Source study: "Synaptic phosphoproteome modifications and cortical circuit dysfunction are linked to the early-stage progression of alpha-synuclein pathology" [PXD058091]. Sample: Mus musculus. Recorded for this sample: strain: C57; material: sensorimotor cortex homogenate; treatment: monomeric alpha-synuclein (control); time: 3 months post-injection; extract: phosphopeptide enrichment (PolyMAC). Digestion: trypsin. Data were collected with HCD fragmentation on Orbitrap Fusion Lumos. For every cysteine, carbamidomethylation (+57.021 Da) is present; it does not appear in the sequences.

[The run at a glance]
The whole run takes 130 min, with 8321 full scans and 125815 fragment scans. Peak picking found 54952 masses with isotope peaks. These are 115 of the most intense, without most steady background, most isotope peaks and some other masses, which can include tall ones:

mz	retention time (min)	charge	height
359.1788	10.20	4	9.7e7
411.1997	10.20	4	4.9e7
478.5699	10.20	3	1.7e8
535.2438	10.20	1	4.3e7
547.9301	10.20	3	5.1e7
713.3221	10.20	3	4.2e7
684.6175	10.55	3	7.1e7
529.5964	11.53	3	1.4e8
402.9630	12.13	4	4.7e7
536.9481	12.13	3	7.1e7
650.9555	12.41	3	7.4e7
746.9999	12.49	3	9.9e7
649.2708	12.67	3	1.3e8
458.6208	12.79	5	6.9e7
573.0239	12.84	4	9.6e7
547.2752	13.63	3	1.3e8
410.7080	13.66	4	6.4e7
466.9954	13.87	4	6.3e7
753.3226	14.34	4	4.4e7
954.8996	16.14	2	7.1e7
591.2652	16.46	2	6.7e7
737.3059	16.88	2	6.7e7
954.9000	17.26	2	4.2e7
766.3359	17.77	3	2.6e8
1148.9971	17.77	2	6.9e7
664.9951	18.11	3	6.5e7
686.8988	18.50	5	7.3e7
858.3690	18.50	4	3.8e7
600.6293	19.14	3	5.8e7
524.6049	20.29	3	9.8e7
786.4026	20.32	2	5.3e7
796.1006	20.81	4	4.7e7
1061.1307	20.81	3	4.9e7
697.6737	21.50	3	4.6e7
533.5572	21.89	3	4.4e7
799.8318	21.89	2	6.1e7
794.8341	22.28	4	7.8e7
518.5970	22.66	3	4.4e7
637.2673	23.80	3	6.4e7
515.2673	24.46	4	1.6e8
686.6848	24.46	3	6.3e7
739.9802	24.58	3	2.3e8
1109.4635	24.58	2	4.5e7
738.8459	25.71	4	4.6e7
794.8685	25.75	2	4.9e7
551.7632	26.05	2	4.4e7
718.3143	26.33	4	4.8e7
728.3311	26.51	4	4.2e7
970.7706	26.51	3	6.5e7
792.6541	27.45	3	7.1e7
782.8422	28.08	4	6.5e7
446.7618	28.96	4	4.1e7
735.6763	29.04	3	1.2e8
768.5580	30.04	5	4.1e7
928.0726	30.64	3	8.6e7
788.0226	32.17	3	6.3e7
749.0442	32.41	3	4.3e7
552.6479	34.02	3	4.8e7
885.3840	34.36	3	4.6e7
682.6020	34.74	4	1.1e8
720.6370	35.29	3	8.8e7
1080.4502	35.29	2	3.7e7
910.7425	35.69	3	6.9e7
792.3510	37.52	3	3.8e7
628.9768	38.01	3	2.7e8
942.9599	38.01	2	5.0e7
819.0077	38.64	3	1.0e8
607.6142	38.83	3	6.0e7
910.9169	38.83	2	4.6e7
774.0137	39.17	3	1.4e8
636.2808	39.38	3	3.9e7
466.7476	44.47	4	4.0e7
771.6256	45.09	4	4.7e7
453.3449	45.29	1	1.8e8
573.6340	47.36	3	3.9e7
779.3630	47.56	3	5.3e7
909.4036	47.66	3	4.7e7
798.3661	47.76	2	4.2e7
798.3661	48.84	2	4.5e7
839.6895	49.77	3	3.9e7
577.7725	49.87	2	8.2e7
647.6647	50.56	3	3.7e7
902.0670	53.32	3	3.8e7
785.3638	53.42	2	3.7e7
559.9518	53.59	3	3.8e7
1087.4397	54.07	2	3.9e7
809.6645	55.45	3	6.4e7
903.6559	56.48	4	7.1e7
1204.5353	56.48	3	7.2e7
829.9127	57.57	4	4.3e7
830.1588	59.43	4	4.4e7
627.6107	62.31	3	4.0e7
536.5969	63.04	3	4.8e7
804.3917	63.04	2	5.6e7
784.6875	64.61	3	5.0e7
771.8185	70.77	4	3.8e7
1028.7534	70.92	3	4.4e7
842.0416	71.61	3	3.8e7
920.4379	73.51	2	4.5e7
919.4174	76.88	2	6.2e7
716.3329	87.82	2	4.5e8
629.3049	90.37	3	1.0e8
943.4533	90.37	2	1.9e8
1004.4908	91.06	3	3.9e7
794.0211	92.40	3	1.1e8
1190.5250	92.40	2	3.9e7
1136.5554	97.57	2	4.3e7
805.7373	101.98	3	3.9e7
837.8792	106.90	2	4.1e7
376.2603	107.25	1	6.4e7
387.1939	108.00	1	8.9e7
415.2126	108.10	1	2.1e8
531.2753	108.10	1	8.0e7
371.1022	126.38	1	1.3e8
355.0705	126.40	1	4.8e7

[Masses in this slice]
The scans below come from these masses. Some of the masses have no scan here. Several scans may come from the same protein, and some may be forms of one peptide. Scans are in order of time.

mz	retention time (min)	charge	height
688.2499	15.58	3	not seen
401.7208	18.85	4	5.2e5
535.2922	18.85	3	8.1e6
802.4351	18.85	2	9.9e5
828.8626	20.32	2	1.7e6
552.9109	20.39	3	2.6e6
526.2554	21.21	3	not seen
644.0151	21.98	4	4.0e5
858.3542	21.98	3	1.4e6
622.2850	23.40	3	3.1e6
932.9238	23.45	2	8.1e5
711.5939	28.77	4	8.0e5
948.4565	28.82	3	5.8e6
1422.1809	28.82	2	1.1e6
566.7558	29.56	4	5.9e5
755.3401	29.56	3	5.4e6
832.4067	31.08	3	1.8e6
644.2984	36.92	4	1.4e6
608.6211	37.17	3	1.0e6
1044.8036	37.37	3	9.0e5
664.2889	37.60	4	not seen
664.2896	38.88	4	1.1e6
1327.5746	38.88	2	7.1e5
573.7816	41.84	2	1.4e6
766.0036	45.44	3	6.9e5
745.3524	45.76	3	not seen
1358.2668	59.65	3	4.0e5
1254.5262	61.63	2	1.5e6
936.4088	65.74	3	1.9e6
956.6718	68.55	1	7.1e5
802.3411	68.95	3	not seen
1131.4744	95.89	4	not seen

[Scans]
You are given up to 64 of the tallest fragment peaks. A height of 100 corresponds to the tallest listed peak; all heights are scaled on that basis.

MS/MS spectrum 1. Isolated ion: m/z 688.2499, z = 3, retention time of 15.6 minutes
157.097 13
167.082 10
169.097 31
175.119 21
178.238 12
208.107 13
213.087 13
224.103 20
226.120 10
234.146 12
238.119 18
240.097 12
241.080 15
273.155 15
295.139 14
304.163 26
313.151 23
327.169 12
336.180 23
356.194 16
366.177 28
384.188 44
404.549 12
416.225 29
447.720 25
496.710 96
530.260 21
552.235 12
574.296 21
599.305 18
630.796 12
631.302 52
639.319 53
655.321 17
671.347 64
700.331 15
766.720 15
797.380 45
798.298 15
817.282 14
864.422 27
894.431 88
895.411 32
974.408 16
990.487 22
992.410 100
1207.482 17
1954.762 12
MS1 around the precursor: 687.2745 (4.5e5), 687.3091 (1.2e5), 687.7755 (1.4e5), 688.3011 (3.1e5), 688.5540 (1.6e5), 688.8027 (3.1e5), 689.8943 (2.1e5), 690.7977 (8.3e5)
Fragment matches: y1 +R = 175.119, y4 +PGS = 416.225, y6 +GT = 574.296, y7 +P = 671.347, y7^2 = 336.180, y10 +PGS(ph) = 992.410, y10^2 = 496.710, b7 = 817.282, y7-H2O^2 = 327.169, y9-H3PO4 = 797.380, y10-H3PO4 = 894.431, y10-H2O = 974.408, y10-H3PO4^2 = 447.720, GTPG internal = 313.151
Peptide call: S(ph)GERSGYSS(ph)PGS(ph)PGTPGSR
Assignment confidence: very low
Could also be: SGERSGY(ph)SS(ph)PGS(ph)PGTPGSR [very low]; SGERS(ph)GYSS(ph)PGS(ph)PGTPGSR [very low]; SGERSGY(ph)S(ph)SPGS(ph)PGTPGSR [very low]
The fragments leave the site open.
From: Microtubule-associated protein tau (Mapt, P10637), if the peptide is right

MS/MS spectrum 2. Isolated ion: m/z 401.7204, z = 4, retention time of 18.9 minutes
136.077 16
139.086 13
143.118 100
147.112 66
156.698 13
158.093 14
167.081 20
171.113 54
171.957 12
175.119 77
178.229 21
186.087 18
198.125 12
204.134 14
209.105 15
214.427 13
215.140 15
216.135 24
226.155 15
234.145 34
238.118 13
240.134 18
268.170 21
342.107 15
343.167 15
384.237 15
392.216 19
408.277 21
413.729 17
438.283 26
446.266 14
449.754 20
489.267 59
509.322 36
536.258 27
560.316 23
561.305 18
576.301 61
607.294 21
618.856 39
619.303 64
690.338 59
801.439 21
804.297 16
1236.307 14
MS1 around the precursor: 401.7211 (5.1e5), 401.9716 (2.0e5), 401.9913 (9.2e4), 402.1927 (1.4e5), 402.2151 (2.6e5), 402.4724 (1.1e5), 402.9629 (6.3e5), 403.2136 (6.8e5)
Fragment matches: y1 +K = 147.112, y2 +S = 234.145, y4 +SA = 392.216, y5 +P = 489.267, y6 +S = 576.301, y8 +PK = 801.439, y9^2 +P = 449.754, b2 +VA = 171.113, y2-H2O = 216.135, y12-H3PO4^2 = 618.856, b10-H3PO4^2 = 509.322, a2 = 143.118, PK internal = 226.155, VVRT(ph) internal = 536.258
Peptide call: VAVVRT(ph)PPKSPSASK
Assignment confidence: high
From: Microtubule-associated protein tau (Mapt, P10637)

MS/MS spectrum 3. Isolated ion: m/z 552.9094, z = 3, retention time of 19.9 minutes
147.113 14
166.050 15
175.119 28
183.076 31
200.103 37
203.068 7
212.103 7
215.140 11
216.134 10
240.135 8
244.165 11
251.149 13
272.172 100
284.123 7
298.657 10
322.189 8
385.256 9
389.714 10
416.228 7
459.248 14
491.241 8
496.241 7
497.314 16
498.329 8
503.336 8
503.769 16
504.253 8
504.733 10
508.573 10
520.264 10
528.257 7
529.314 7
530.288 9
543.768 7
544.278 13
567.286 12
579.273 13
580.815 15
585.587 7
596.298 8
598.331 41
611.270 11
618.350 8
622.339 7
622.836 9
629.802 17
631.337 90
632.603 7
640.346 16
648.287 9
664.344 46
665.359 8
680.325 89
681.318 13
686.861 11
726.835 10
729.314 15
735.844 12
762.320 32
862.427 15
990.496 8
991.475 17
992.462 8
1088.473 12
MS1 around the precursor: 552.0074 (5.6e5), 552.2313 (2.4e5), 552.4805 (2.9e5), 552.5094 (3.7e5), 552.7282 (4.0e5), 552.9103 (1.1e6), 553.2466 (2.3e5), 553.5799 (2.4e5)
Fragment matches: y1 +R = 175.119, y2 +P = 272.172, y6 = 762.320, y12^2 = 729.314, b2 +AQ = 200.103, b9 = 992.462, y5-H3PO4 = 567.286, y6-H3PO4 = 664.344, y10-H3PO4^2 = 579.273, y11-H3PO4^2 = 629.802, y12-H3PO4^2 = 680.325, b2-NH3 = 183.076, b3-NH3 = 284.123
Peptide call: AQTTARVS(ph)PPES(ph)PR
Assignment confidence: high
From: Regulating synaptic membrane exocytosis 1 (Rims1, F6VBV0)

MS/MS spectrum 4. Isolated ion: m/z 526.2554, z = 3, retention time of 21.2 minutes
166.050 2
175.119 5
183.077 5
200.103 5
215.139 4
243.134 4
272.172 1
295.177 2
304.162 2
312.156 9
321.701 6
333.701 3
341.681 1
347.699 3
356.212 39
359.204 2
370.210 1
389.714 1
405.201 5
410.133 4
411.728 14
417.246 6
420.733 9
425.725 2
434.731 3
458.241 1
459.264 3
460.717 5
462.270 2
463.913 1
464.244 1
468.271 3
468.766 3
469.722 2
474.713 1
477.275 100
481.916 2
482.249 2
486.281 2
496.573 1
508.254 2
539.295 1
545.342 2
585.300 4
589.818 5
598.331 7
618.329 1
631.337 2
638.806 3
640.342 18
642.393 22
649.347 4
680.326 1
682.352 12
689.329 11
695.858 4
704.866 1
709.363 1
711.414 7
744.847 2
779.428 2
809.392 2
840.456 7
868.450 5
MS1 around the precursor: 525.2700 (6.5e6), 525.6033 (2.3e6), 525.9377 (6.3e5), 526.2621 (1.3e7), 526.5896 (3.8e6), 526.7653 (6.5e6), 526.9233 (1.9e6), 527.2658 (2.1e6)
Compared with scan 3, this peptide measures about 79.96 Da lighter. Shared peaks include scan 3's b2, y1 and y2. Moved by the same mass, divided by the ion's charge: that scan's y6 to 682.352, y12^2 to 689.329.
Fragment matches: y1 +R = 175.119, y2 +P = 272.172, y3 +S = 359.204, y5 +PE = 585.300, y6 +P = 682.352, y6^2 = 341.681, y8^2 +VS(ph) = 474.713, y11^2 +TAR = 638.806, y12^2 +T = 689.329, b2 +AQ = 200.103, y8-H3PO4^2 = 425.725, y10-H3PO4^2 = 539.295, y11-H3PO4^2 = 589.818, y12-H3PO4^2 = 640.342, y12-H2O^2 = 680.326, y13-NH3^2 = 744.847, b2-NH3 = 183.077
Peptide call: AQTTARVS(ph)PPESPR
Assignment confidence: high
From: Regulating synaptic membrane exocytosis 1 (Rims1, F6VBV0)

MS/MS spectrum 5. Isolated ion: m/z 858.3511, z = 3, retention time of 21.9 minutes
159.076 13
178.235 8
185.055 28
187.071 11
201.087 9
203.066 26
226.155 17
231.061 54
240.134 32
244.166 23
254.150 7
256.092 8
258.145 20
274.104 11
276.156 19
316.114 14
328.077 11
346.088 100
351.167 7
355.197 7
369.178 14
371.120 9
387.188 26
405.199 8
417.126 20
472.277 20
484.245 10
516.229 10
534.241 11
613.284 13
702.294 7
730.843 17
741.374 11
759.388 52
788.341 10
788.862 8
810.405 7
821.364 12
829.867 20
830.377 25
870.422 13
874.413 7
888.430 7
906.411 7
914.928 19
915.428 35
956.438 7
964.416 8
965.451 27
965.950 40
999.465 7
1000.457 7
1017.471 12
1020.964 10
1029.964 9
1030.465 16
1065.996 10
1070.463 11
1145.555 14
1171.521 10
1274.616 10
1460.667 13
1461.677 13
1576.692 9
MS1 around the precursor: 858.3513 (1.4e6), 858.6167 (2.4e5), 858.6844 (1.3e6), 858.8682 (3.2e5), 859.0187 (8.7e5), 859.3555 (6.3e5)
Fragment matches: y2 +EK = 276.156, y3 +E = 405.199, y4 +E = 534.241, y6 +PK = 759.388, y7 +E = 888.430, y8 +E = 1017.471, y10 +EK = 1274.616, y12 +GE = 1460.667, y12^2 = 730.843, b2 +DD = 231.061, b3 +D = 346.088, b4 +A = 417.126, y2-H2O = 258.145, y3-H2O = 387.188, y4-H2O = 516.229, y6-H2O = 741.374, y7-H2O = 870.422, y8-H2O = 999.465, y8-NH3 = 1000.457, y14-H3PO4^2 = 829.867, y16-H3PO4^2 = 914.928, y17-H3PO4^2 = 965.451, y18-H3PO4^2 = 1029.964, b3-H2O = 328.077, a2 = 203.066, TG internal = 159.076, DA internal = 187.071, AE internal = 201.087, PK internal = 226.155, DAE internal = 316.114, EPK internal = 355.197, PKEEE internal = 613.284, y16-H3PO4^2 isotope = 915.428, y17-H3PO4^2 isotope = 965.950, y18-H3PO4^2 isotope = 1030.465, y12 isotope = 1461.677
Peptide call: DDDAETGLT(ph)DGEEKEEPKEEEK
Assignment confidence: fairly high
From: Synaptotagmin-1 (Syt1, P46096)

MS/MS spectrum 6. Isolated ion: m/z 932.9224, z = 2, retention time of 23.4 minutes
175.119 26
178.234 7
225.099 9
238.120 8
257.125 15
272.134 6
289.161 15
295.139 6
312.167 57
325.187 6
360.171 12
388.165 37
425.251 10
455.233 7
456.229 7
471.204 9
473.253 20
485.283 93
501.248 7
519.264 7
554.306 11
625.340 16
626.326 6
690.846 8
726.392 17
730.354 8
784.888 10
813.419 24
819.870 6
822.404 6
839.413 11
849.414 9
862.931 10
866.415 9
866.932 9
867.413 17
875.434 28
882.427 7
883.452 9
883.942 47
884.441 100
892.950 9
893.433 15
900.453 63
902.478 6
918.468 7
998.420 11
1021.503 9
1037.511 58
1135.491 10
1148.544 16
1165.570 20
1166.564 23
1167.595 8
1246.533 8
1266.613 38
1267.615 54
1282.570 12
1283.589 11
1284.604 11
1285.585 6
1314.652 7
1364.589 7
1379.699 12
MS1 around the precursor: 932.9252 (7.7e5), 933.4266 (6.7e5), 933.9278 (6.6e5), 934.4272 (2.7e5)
Fragment matches: y1 +R = 175.119, y2 +N = 289.161, y4 +PV = 485.283, y9 = 998.420, y10 +H = 1135.491, y12 +TQ = 1364.589, b4 = 257.125, b5 +M = 388.165, b6 +I = 501.248, b8 +TQ = 730.354, b9 +H = 867.413, y2-NH3 = 272.134, y5-H3PO4 = 554.306, y6-H3PO4 = 625.340, y7-H3PO4 = 726.392, y8-H3PO4 = 813.419, y9-H3PO4 = 900.453, y10-H3PO4 = 1037.511, y10-H3PO4^2 = 519.264, y11-H3PO4 = 1165.570, y11-NH3 = 1246.533, y12-H3PO4 = 1266.613, y13-H3PO4 = 1379.699, b9-H2O = 849.414, b14-H3PO4 = 1282.570, a5 = 360.171, a6 = 473.253, a9 = 839.413, precursor-H3PO4^2 = 883.942, HS internal = 225.099, y11-H3PO4 isotope = 1166.564, y12-H3PO4 isotope = 1267.615
Peptide call: AGAGMITQHSSTAS(ph)PVNR
Assignment confidence: high
From: SAFB-like transcription modulator (Sltm, Q8CH25)

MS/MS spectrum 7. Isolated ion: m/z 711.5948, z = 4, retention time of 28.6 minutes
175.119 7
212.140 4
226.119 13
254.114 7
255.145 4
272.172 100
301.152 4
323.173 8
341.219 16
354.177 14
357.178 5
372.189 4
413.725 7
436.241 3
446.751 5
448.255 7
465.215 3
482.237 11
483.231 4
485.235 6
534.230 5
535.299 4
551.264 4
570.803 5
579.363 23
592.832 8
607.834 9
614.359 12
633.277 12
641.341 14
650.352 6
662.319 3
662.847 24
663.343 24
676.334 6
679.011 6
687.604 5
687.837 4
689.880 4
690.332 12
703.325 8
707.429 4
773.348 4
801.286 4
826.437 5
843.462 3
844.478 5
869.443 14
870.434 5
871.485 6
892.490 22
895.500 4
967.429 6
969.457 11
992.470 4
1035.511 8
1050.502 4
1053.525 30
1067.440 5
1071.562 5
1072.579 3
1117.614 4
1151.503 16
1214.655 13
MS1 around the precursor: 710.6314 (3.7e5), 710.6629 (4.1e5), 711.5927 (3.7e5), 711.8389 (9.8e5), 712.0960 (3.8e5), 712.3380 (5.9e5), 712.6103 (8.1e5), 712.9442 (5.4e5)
Fragment matches: y3 +PPK = 341.219, y8 = 892.490, y8^2 = 446.751, y10 +PQ = 1117.614, y11 +P = 1214.655, y11^2 = 607.834, b4 = 301.152, b5 +A = 372.189, y6-NH3 = 650.352, y12-H2O^2 = 662.847, y12-NH3^2 = 663.343, b5-H2O = 354.177, b6-H2O = 482.237, b11-H3PO4 = 1050.502, QPP internal = 323.173
Peptide call: GSGVAQS(ph)PQQQPQQQPPQPQQPTPPK
Assignment confidence: fairly high
From: Phosphofurin acidic cluster sorting protein 1 (Pacs1, Q8K212)

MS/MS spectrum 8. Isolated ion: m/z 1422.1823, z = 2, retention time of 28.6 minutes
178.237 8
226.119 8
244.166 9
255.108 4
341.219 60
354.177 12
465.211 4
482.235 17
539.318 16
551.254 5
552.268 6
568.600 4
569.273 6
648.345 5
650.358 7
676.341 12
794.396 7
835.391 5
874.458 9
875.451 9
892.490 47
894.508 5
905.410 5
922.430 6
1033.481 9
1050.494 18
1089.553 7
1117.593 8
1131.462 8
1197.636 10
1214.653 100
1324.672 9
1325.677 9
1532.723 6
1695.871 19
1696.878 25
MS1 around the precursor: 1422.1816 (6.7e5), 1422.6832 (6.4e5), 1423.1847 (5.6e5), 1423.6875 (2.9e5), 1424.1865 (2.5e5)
Fragment matches: y2 +PK = 244.166, y3 +P = 341.219, y5 +PT = 539.318, y8 +PQQ = 892.490, y10 +PQ = 1117.593, y11 +P = 1214.653, y15 = 1695.871, y11-NH3 = 1197.636, y12-NH3 = 1325.677, b5-H3PO4 = 354.177, b6-H3PO4 = 482.235, b7-H3PO4 = 569.273, b10-H3PO4 = 922.430, b11-H3PO4 = 1050.494, PQ internal = 226.119, PQQQPP internal = 676.341, y15 isotope = 1696.878
Peptide call: GS(ph)GVAQSPQQQPQQQPPQPQQPTPPK
Assignment confidence: low
Could also be: GSGVAQS(ph)PQQQPQQQPPQPQQPTPPK [low]
The fragments leave the site open.
From: Phosphofurin acidic cluster sorting protein 1 (Pacs1, Q8K212)

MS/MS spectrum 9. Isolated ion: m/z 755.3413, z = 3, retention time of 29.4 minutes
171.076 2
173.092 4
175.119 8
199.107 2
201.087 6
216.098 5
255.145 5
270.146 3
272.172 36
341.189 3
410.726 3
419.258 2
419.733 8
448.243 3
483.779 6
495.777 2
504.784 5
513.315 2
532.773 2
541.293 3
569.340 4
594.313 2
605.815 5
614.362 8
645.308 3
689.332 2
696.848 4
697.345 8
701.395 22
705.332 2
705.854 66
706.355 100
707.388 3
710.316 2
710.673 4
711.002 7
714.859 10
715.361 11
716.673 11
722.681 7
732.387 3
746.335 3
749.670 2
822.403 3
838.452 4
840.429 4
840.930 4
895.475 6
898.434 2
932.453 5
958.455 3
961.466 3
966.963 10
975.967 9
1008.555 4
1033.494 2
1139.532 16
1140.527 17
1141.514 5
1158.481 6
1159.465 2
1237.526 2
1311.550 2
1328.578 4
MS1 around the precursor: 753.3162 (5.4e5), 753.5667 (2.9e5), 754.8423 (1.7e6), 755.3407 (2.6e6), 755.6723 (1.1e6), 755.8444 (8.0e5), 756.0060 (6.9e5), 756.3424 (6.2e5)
Fragment matches: y1 +R = 175.119, y2 +P = 272.172, y4 +QI = 513.315, y5 +T = 614.362, y6 +S = 701.395, y7 +H = 838.452, y7^2 = 419.733, y8 +G = 895.475, y8^2 = 448.243, y9 +L = 1008.555, y9^2 = 504.784, y13^2 = 732.387, y15^2 +SE = 840.429, b2 +TN = 216.098, y2-NH3 = 255.145, y7-H2O^2 = 410.726, y9-H2O^2 = 495.777, y17-H3PO4^2 = 932.453, y18-H3PO4^2 = 975.967, b13-H3PO4 = 1328.578, precursor-H3PO4^3 = 722.681, y15^2 isotope = 840.930
Peptide call: TNSS(ph)DSERSPDLGHSTQIPR
Assignment confidence: fairly high
Could also be: TNS(ph)SDSERSPDLGHSTQIPR [very low]
The fragments leave the site open.
From: Phosphofurin acidic cluster sorting protein 1 (Pacs1, Q8K212)

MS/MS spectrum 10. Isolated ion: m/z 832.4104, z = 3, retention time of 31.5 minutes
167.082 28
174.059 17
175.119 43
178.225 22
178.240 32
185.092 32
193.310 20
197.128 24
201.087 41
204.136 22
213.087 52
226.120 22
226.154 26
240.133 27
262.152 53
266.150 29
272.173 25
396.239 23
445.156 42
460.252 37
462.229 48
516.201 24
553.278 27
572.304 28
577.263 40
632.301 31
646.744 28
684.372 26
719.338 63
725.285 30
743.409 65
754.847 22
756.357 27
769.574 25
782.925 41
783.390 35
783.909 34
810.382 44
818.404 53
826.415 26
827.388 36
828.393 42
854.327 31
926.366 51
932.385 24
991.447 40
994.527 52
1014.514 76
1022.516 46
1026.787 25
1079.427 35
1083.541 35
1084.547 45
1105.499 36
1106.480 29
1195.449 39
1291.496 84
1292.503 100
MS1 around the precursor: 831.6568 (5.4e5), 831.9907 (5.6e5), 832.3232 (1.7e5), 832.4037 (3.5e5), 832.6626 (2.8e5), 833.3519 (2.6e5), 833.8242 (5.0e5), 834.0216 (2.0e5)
Fragment matches: y1 +R = 175.119, y2 +P = 272.173, y4 +TS = 460.252, y6 +GD = 632.301, y7 +S = 719.338, y8 +V = 818.404, y10 +PV = 1014.514, b5 = 553.278, b8 +GAE = 810.382, b9^2 +I = 462.229, b10 +V = 1022.516, y11-H3PO4 = 1083.541, a10 = 994.527, y11-H3PO4 isotope = 1084.547
Peptide call: AKTDHGAEIVYKS(ph)PVVSGDTSPR selected as M+1
Assignment confidence: high
From: Microtubule-associated protein tau (Mapt, P10637)

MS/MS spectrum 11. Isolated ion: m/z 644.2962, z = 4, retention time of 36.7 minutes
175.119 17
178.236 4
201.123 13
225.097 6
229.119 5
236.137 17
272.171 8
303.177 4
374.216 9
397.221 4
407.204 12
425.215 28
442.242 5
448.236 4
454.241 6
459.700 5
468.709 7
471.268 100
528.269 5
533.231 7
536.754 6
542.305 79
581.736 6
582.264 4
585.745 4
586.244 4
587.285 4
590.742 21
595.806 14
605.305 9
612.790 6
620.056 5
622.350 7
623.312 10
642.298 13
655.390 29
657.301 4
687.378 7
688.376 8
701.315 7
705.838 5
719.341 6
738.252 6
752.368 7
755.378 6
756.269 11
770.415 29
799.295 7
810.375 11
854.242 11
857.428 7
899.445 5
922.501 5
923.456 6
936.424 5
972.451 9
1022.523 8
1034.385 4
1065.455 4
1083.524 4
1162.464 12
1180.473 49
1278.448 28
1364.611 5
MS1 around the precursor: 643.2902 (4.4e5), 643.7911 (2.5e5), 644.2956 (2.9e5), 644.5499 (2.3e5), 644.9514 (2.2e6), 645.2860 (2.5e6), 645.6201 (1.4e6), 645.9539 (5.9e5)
Fragment matches: y1 +R = 175.119, y2 +P = 272.171, y7 = 799.295, b8 = 810.375, b9 +I = 923.456, b10 +V = 1022.523, y4-H3PO4 = 442.242, y7-H3PO4 = 701.315
Peptide call: AKTDHGAEIVYKS(ph)PVVSGDTS(ph)PR
Assignment confidence: low
Could also be: AKTDHGAEIVY(ph)KSPVVSGDTS(ph)PR [very low]; AKTDHGAEIVYKS(ph)PVVS(ph)GDTSPR [very low]; AKTDHGAEIVYKS(ph)PVVSGDT(ph)SPR [very low]
The fragments leave the site open.
From: Microtubule-associated protein tau (Mapt, P10637), if the peptide is right

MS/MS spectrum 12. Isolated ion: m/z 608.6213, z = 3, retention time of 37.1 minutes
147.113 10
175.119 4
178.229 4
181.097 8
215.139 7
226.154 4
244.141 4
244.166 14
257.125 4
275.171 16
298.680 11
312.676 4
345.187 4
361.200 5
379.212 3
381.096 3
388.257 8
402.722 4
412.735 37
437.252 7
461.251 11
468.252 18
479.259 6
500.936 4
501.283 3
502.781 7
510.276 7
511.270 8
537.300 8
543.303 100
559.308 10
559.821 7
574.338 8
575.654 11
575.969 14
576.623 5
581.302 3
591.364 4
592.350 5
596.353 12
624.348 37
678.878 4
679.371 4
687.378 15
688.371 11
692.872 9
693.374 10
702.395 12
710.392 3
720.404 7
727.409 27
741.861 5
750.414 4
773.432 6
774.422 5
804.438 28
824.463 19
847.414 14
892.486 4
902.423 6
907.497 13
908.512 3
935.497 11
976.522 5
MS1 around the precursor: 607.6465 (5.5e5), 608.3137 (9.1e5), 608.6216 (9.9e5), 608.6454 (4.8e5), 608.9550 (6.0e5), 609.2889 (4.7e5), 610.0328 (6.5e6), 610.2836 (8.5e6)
Fragment matches: y1 +K = 147.113, y2 +P = 244.166, y6 = 727.409, y7 +P = 824.463, y7^2 = 412.735, b2 +SR = 244.141, b3 +T = 345.187, y2-H2O = 226.154, y8-H3PO4 = 907.497, y9-H3PO4^2 = 502.781, b6-H3PO4 = 624.348, b6-H3PO4^2 = 312.676, b7-H3PO4^2 = 361.200, b13-H3PO4^2 = 741.861, PPTRE internal = 581.302
Peptide call: SRTPS(ph)LPT(ph)PPTREPK
Assignment confidence: fairly high
Could also be: SRT(ph)PSLPT(ph)PPTREPK [very low]
The fragments leave the site open.
From: Microtubule-associated protein tau (Mapt, P10637)
Probably mixed in: EIVHIQAGQCGNQIGAK [z=3] - y3 = 275.171, y4 = 388.257, b4 = 479.259, b5 = 592.350, y7 = 687.378, b6 = 720.404, y8 = 847.414, b9 = 976.522

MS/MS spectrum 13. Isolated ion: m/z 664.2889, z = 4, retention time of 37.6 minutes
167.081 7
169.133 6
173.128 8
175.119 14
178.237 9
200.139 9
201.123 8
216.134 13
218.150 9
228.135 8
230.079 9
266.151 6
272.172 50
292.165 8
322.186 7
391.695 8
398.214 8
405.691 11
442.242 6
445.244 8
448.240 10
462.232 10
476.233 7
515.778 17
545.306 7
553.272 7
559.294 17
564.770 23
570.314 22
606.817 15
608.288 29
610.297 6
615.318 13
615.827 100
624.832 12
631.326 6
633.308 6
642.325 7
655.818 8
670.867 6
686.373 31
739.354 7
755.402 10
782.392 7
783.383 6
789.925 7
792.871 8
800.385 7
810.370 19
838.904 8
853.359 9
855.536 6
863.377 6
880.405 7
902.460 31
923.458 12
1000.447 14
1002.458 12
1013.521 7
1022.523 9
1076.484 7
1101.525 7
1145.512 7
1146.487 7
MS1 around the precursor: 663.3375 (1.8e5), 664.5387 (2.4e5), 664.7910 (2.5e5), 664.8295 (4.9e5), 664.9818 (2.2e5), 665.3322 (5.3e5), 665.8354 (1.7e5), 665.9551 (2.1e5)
Fragment matches: y1 +R = 175.119, y2 +P = 272.172, b2 +AK = 200.139, b5 +TDH = 553.272, b6 +G = 610.297, b8 +AE = 810.370, b8^2 = 405.691, b9 +I = 923.458, b9^2 = 462.232, b10 +V = 1022.523, b15^2 = 838.904, b18^2 +VS(ph)G = 1000.447, y4-H3PO4 = 442.242, y10-H3PO4 = 1076.484
Peptide call: AKTDHGAEIVYKS(ph)PVVS(ph)GDTS(ph)PR
Assignment confidence: medium
Could also be: AKTDHGAEIVY(ph)KSPVVS(ph)GDTS(ph)PR [very low]; AKTDHGAEIVY(ph)KS(ph)PVVSGDTS(ph)PR [very low]
The fragments leave the site open.
From: Microtubule-associated protein tau (Mapt, P10637)

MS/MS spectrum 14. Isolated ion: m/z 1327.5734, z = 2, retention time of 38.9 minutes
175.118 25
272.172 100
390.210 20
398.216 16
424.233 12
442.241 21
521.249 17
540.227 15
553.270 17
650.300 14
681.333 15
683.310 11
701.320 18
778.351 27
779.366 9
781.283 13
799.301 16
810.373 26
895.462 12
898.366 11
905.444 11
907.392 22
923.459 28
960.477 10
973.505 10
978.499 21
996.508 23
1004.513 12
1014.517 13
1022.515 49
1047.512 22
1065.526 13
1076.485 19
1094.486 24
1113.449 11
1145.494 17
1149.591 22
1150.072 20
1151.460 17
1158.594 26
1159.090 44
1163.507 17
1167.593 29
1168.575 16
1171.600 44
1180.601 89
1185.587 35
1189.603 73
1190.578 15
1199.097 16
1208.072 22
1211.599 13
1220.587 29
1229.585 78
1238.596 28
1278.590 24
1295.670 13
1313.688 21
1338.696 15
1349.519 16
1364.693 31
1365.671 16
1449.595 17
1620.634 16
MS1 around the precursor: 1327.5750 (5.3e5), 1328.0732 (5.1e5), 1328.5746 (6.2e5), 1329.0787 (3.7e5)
Fragment matches: y1 +R = 175.118, y2 +P = 272.172, y4 +TS(ph) = 540.227, y7 +SGD = 799.301, y8 +V = 898.366, y10 +PV = 1094.486, b5 = 553.270, b7 +GA = 681.333, b8 +E = 810.373, b9 +I = 923.459, b10 +V = 1022.515, y4-H3PO4 = 442.241, y7-H3PO4 = 701.320, y7-H2O = 781.283, y10-H3PO4 = 996.508, y10-H2O = 1076.485, y11-H3PO4 = 1163.507, b9-H2O = 905.444, b10-H2O = 1004.513, a9 = 895.462, precursor-H3PO4^2 = 1278.590
Peptide call: AKTDHGAEIVY(ph)KS(ph)PVVSGDTS(ph)PR
Assignment confidence: medium
From: Microtubule-associated protein tau (Mapt, P10637), if the peptide is right

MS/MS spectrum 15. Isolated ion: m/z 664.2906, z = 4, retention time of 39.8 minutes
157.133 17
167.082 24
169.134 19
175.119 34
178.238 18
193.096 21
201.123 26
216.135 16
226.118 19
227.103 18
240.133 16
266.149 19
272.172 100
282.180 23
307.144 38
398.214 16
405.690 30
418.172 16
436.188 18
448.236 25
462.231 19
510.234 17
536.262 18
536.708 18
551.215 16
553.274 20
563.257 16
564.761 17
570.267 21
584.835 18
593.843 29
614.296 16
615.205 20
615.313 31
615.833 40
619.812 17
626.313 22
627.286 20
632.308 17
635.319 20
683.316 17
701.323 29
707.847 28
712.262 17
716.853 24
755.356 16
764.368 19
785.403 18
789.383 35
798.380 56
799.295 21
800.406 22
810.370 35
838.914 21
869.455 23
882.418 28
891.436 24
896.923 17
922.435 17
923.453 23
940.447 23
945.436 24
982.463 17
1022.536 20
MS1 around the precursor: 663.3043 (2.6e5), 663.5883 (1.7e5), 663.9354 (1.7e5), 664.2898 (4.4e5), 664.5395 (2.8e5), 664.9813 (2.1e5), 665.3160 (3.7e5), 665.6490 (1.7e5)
Fragment matches: y1 +R = 175.119, y2 +P = 272.172, y6 = 712.262, y7 +S = 799.295, b5 = 553.274, b8 +GAE = 810.370, b8^2 = 405.690, b9 +I = 923.453, b9^2 = 462.231, b10 +V = 1022.536, y6-H3PO4 = 614.296, y7-H3PO4 = 701.323
Peptide call: AKTDHGAEIVY(ph)KS(ph)PVVSGDTS(ph)PR
Assignment confidence: medium
Could also be: AKTDHGAEIVY(ph)KS(ph)PVVSGDT(ph)SPR [very low]
The fragments leave the site open.
From: Microtubule-associated protein tau (Mapt, P10637), if the peptide is right

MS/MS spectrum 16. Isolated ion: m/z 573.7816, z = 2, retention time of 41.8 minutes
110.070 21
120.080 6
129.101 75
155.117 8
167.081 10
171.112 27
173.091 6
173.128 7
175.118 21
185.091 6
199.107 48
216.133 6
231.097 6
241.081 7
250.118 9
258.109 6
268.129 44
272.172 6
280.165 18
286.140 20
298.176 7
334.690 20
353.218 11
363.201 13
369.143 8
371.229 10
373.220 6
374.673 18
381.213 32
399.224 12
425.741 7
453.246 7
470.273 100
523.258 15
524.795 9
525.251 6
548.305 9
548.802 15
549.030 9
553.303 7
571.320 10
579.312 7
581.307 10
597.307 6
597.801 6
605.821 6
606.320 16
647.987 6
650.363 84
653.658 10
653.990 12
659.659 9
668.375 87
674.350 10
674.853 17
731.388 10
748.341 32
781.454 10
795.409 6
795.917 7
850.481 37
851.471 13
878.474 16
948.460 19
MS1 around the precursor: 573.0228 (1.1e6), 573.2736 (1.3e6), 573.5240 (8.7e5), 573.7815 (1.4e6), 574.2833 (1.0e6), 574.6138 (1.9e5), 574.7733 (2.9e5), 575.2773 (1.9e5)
Fragment matches: y1 +R = 175.118, y3 +PT = 373.220, y4 +P = 470.273, y6 +PT(ph) = 748.341, y6^2 = 374.673, y8 +SL = 948.460, y9^2 +P = 523.258, b2 +TP = 199.107, b3 +S = 286.140, b4 +L = 399.224, y4-NH3 = 453.246, y6-H3PO4 = 650.363, y8-H3PO4 = 850.481, y8-H3PO4^2 = 425.741, b3-H2O = 268.129, b4-H2O = 381.213, b6-H3PO4 = 579.312, a2 = 171.112, a4 = 371.229, precursor-H3PO4^2 = 524.795, PS-H2O internal = 167.081, PS internal = 185.091, PSL-H2O internal = 280.165, PSL internal = 298.176
Peptide call: TPSLPT(ph)PPTR
Assignment confidence: medium
Could also be: TPS(ph)LPTPPTR [very low]
The fragments leave the site open.
From: Microtubule-associated protein tau (Mapt, P10637)

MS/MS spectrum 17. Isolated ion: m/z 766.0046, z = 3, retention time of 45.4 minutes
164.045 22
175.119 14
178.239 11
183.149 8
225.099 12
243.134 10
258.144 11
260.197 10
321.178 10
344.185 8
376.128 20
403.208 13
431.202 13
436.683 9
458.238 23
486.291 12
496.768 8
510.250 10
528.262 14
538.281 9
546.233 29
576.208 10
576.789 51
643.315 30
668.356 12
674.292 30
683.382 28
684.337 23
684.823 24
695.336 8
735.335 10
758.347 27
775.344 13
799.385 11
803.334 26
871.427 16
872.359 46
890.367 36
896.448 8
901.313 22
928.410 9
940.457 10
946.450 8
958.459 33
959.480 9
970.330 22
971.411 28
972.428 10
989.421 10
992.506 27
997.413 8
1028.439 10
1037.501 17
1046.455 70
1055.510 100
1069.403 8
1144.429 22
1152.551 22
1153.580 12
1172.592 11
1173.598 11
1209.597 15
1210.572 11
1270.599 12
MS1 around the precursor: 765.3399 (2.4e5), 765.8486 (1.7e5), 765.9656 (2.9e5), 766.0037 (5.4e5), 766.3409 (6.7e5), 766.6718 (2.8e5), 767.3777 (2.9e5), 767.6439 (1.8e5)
Fragment matches: y3 +SSK = 321.178, y4 +H = 458.238, y6 +GQ = 643.315, y7 +D = 758.347, y8 +L = 871.427, y9 +S = 958.459, y10 +P = 1055.510, y10^2 = 528.262, y11 +P = 1152.551, y11^2 = 576.789, y12 +G = 1209.597, b7 = 901.313, b10 +SVG = 1144.429, y9-H2O = 940.457, y10-H2O = 1037.501, b4-H3PO4 = 431.202, b5-H3PO4 = 546.233, b6-H3PO4 = 674.292, b7-H3PO4 = 803.334, b8-H3PO4 = 890.367, b8-H2O = 970.330, b9-H3PO4 = 989.421, b9-H2O = 1069.403, b10-H3PO4 = 1046.455, HS internal = 225.099
Peptide call: (pyro)-QLS(ph)HDQESVGPPSLDGQHSSK
Assignment confidence: high
From: Rho GTPase-activating protein 21 (Arhgap21, Q6DFV3)

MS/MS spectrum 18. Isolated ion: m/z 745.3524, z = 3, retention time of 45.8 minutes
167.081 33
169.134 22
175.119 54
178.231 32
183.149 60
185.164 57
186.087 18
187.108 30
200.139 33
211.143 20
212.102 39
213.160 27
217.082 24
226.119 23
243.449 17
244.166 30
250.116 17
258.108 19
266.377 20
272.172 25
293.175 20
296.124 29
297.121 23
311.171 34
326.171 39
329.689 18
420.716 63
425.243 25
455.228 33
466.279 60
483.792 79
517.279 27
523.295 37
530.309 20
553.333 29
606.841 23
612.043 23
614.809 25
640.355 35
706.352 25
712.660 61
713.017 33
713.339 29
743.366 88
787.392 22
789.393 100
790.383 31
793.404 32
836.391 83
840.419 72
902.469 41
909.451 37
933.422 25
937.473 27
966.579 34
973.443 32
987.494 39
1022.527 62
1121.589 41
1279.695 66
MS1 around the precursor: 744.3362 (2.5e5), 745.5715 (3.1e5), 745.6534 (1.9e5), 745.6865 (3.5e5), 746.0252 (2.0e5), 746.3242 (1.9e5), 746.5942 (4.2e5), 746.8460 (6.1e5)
Fragment matches: y1 +R = 175.119, y4 +EVN = 517.279, y6 +PE = 743.366, y7 +P = 840.419, y7^2 = 420.716, b2 +IV = 213.160, y8-H3PO4 = 909.451, y8-H3PO4^2 = 455.228, y9-H3PO4 = 1022.527, y10-H3PO4 = 1121.589, a2 = 185.164
Peptide call: IVEGQGQSSEVIS(ph)PPEEVNR
Assignment confidence: fairly high
From: Kinesin-like protein KIF1B (Kif1b, Q60575)

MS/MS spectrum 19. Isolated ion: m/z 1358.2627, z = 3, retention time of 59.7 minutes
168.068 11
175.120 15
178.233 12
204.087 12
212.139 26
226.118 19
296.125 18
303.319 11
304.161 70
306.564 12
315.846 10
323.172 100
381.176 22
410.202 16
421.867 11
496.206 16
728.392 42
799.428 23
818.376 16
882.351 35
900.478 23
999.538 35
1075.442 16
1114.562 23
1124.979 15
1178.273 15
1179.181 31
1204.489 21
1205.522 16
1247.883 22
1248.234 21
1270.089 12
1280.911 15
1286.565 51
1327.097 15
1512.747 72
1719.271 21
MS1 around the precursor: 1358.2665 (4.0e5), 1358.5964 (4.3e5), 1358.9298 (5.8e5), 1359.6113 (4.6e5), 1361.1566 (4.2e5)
Fragment matches: y1 +R = 175.120, y2 +E = 304.161, y6 = 728.392, y7 +A = 799.428, y8 +T = 900.478, y9 +V = 999.538, y10 +D = 1114.562, y14 = 1512.747, y25^2 = 1327.097, b3-H2O = 296.125, PPQ internal = 323.172, PPAD internal = 381.176, SPPQ internal = 410.202, PPADD internal = 496.206
Peptide call: ESPPQPPADDGAEEPGSETSDAKST(ph)PTAEDVTAPLVDER
Assignment confidence: very low
Could also be: ESPPQPPADDGAEEPGSETSDAKS(ph)TPTAEDVTAPLVDER [very low]; ESPPQPPADDGAEEPGSETS(ph)DAKSTPTAEDVTAPLVDER [very low]; ESPPQPPADDGAEEPGS(ph)ETSDAKSTPTAEDVTAPLVDER [very low]
The fragments leave the site open.
From: Microtubule-associated protein tau (Mapt, P10637), if the peptide is right

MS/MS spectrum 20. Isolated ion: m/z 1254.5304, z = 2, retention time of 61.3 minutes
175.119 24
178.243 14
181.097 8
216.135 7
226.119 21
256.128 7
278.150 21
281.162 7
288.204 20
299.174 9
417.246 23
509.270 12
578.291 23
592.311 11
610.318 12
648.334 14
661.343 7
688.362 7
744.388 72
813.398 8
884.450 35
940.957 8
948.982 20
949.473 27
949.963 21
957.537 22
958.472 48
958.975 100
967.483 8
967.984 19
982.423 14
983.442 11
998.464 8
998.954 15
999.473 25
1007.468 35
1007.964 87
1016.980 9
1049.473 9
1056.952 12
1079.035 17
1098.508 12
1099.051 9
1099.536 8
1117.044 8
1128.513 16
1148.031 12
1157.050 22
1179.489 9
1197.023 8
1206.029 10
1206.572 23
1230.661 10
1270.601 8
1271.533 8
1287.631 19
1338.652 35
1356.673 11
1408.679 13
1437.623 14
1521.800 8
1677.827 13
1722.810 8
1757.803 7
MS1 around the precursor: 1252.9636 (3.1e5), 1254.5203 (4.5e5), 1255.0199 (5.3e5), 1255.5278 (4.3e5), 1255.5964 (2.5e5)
Fragment matches: no ion series assigned
Peptide call: unknown

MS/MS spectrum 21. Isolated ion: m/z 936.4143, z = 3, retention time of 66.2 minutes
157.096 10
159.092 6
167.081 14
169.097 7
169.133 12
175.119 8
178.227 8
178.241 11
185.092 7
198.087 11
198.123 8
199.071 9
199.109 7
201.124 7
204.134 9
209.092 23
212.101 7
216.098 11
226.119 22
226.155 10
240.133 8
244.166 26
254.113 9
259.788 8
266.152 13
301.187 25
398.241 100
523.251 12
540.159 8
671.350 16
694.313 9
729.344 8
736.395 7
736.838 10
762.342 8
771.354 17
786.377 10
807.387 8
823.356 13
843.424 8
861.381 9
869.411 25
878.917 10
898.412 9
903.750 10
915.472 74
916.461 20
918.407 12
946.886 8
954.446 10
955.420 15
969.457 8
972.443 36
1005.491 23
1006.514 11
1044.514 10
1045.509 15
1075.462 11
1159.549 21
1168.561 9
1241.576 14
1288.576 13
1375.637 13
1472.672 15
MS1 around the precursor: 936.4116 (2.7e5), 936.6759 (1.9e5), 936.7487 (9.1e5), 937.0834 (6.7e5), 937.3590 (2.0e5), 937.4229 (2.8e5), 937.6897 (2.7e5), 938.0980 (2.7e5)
Fragment matches: y2 +PK = 244.166, y3 +G = 301.187, y4 +P = 398.241, y6 +SW = 671.350, y8 +PF = 915.472, y9 +E = 1044.514, y10 +D = 1159.549, y11 +E = 1288.576, y12 +S = 1375.637, y13 +P = 1472.672, y13^2 = 736.838, y16^2 +PVS(ph) = 918.407, y19^2 +QGE = 1075.462, b7 = 786.377, b9 +GE = 972.443, b11 +PV = 1168.561, b17^2 = 946.886, y2-H2O = 226.155, y14-H3PO4^2 = 771.354, y16-H3PO4^2 = 869.411, b2-NH3 = 226.119, b9-H2O = 954.446, b9-NH3 = 955.420, precursor-H3PO4^3 = 903.750, PS-CO internal = 157.096, PS-H2O internal = 167.081, PS internal = 185.092, imm(W) = 159.092
Peptide call: NKDGKDQGEPVS(ph)PSEDEPFSWPGPK
Assignment confidence: high
From: Rho GTPase-activating protein 21 (Arhgap21, Q6DFV3)

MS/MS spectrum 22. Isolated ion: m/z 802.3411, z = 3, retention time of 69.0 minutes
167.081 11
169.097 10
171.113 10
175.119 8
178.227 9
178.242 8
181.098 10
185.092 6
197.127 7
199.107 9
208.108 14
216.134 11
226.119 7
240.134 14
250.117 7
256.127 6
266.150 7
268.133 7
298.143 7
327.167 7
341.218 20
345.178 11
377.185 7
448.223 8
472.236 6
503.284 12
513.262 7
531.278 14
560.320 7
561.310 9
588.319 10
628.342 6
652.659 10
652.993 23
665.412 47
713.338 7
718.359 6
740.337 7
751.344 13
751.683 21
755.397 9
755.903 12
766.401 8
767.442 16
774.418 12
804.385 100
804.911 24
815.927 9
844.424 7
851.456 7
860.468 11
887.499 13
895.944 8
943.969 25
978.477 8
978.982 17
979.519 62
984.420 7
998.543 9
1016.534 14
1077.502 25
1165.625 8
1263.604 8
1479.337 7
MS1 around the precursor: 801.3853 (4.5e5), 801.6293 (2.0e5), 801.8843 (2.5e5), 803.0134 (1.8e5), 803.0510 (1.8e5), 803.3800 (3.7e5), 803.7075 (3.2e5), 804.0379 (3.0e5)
Fragment matches: no ion series assigned
Peptide call: none found

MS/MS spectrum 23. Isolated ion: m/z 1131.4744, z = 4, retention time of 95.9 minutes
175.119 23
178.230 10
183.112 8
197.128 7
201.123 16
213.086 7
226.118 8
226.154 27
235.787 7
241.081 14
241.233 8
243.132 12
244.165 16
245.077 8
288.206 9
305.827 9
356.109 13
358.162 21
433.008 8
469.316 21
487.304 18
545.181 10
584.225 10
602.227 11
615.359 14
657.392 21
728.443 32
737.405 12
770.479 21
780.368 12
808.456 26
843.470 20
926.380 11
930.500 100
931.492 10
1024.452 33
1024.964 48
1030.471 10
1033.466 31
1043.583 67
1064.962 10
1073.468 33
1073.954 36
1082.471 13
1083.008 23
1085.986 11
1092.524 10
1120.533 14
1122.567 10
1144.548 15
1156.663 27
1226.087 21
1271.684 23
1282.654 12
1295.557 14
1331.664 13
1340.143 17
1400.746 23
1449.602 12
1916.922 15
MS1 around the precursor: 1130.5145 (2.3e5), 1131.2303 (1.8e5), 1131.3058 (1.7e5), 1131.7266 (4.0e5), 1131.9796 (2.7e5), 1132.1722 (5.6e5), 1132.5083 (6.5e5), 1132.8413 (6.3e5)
Fragment matches: y2 +PK = 244.165, y4 +PK = 469.316, y6 +ST = 657.392, y7 +L = 770.479, y19^2 = 1085.986, b3 +EVE = 358.162, b5 +ED = 602.227, y2-H2O = 226.154, b5-H2O = 584.225, a2 = 201.123
Peptide call: EVEEDLDELYDS(ph)LEMYNPSDSGPEM(ox)EETES(ph)ILSTPKPK selected as M+1
Assignment confidence: very low
Could also be: EVEEDLDELYDS(ph)LEMYNPSDSGPEM(ox)EET(ph)ESILSTPKPK selected as M+1 [very low]; EVEEDLDELYDSLEMYNPS(ph)DSGPEM(ox)EETES(ph)ILSTPKPK selected as M+1 [very low]; EVEEDLDELYDS(ph)LEMYNPSDS(ph)GPEM(ox)EETESILSTPKPK selected as M+1 [very low]
The fragments leave the site open.
From: Phosphofurin acidic cluster sorting protein 1 (Pacs1, Q8K212), if the peptide is right

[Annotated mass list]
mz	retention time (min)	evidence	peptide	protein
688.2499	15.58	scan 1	S(ph)GERSGYSS(ph)PGS(ph)PGTPGSR (only a guess)	Mapt, if the peptide is right
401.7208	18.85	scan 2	VAVVRT(ph)PPKSPSASK	Mapt
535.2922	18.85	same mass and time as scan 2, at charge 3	VAVVRT(ph)PPKSPSASK	Mapt
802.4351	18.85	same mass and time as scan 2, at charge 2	VAVVRT(ph)PPKSPSASK	Mapt
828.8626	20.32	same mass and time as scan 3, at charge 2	AQTTARVS(ph)PPES(ph)PR	Rims1
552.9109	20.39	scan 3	AQTTARVS(ph)PPES(ph)PR	Rims1
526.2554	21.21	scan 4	AQTTARVS(ph)PPESPR	Rims1
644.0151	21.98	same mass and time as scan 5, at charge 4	DDDAETGLT(ph)DGEEKEEPKEEEK	Syt1
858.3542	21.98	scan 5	DDDAETGLT(ph)DGEEKEEPKEEEK	Syt1
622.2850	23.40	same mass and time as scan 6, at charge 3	AGAGMITQHSSTAS(ph)PVNR	Sltm
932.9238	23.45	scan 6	AGAGMITQHSSTAS(ph)PVNR	Sltm
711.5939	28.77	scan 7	GSGVAQS(ph)PQQQPQQQPPQPQQPTPPK	Pacs1
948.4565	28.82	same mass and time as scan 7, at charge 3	GSGVAQS(ph)PQQQPQQQPPQPQQPTPPK	Pacs1
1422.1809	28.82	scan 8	GS(ph)GVAQSPQQQPQQQPPQPQQPTPPK (site uncertain)	Pacs1
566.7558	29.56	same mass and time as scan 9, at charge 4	TNSS(ph)DSERSPDLGHSTQIPR (site uncertain)	Pacs1
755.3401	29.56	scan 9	TNSS(ph)DSERSPDLGHSTQIPR (site uncertain)	Pacs1
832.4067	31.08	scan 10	AKTDHGAEIVYKS(ph)PVVSGDTSPR selected as M+1	Mapt
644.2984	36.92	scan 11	AKTDHGAEIVYKS(ph)PVVSGDTS(ph)PR (only a guess)	Mapt, if the peptide is right
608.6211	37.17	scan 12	SRTPS(ph)LPT(ph)PPTREPK (site uncertain)	Mapt
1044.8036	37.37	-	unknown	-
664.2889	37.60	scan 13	AKTDHGAEIVYKS(ph)PVVS(ph)GDTS(ph)PR (site uncertain)	Mapt
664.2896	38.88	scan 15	AKTDHGAEIVY(ph)KS(ph)PVVSGDTS(ph)PR (uncertain)	Mapt, if the peptide is right
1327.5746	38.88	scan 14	AKTDHGAEIVY(ph)KS(ph)PVVSGDTS(ph)PR (uncertain)	Mapt, if the peptide is right
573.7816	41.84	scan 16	TPSLPT(ph)PPTR (site uncertain)	Mapt
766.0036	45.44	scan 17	(pyro)-QLS(ph)HDQESVGPPSLDGQHSSK	Arhgap21
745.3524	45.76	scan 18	IVEGQGQSSEVIS(ph)PPEEVNR	Kif1b
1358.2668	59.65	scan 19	ESPPQPPADDGAEEPGSETSDAKST(ph)PTAEDVTAPLVDER (only a guess)	Mapt, if the peptide is right
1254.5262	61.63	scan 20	unknown	-
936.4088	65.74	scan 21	NKDGKDQGEPVS(ph)PSEDEPFSWPGPK	Arhgap21
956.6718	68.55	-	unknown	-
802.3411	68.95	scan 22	unknown	-
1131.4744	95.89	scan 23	EVEEDLDELYDS(ph)LEMYNPSDSGPEM(ox)EETES(ph)ILSTPKPK selected as M+1 (only a guess)	Pacs1, if the peptide is right

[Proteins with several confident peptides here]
- Scans 2, 10, 12, 13 and 16: 4 peptides of Microtubule-associated protein tau (Mapt, P10637). These scans cover residues 502-516, 518-532 and 676-698 of its 733 residues. Scans 1, 11, 14, 15 and 19 may belong here too.
- Scans 7, 8 and 9: 2 peptides of Phosphofurin acidic cluster sorting protein 1 (Pacs1, Q8K212). These scans cover residues 22-47 and 524-543 of its 961 residues. Scan 23 may belong here too.
- Scans 17 and 21: 2 peptides of Rho GTPase-activating protein 21 (Arhgap21, Q6DFV3). These scans cover residues 31-55 and 849-869 of its 1945 residues.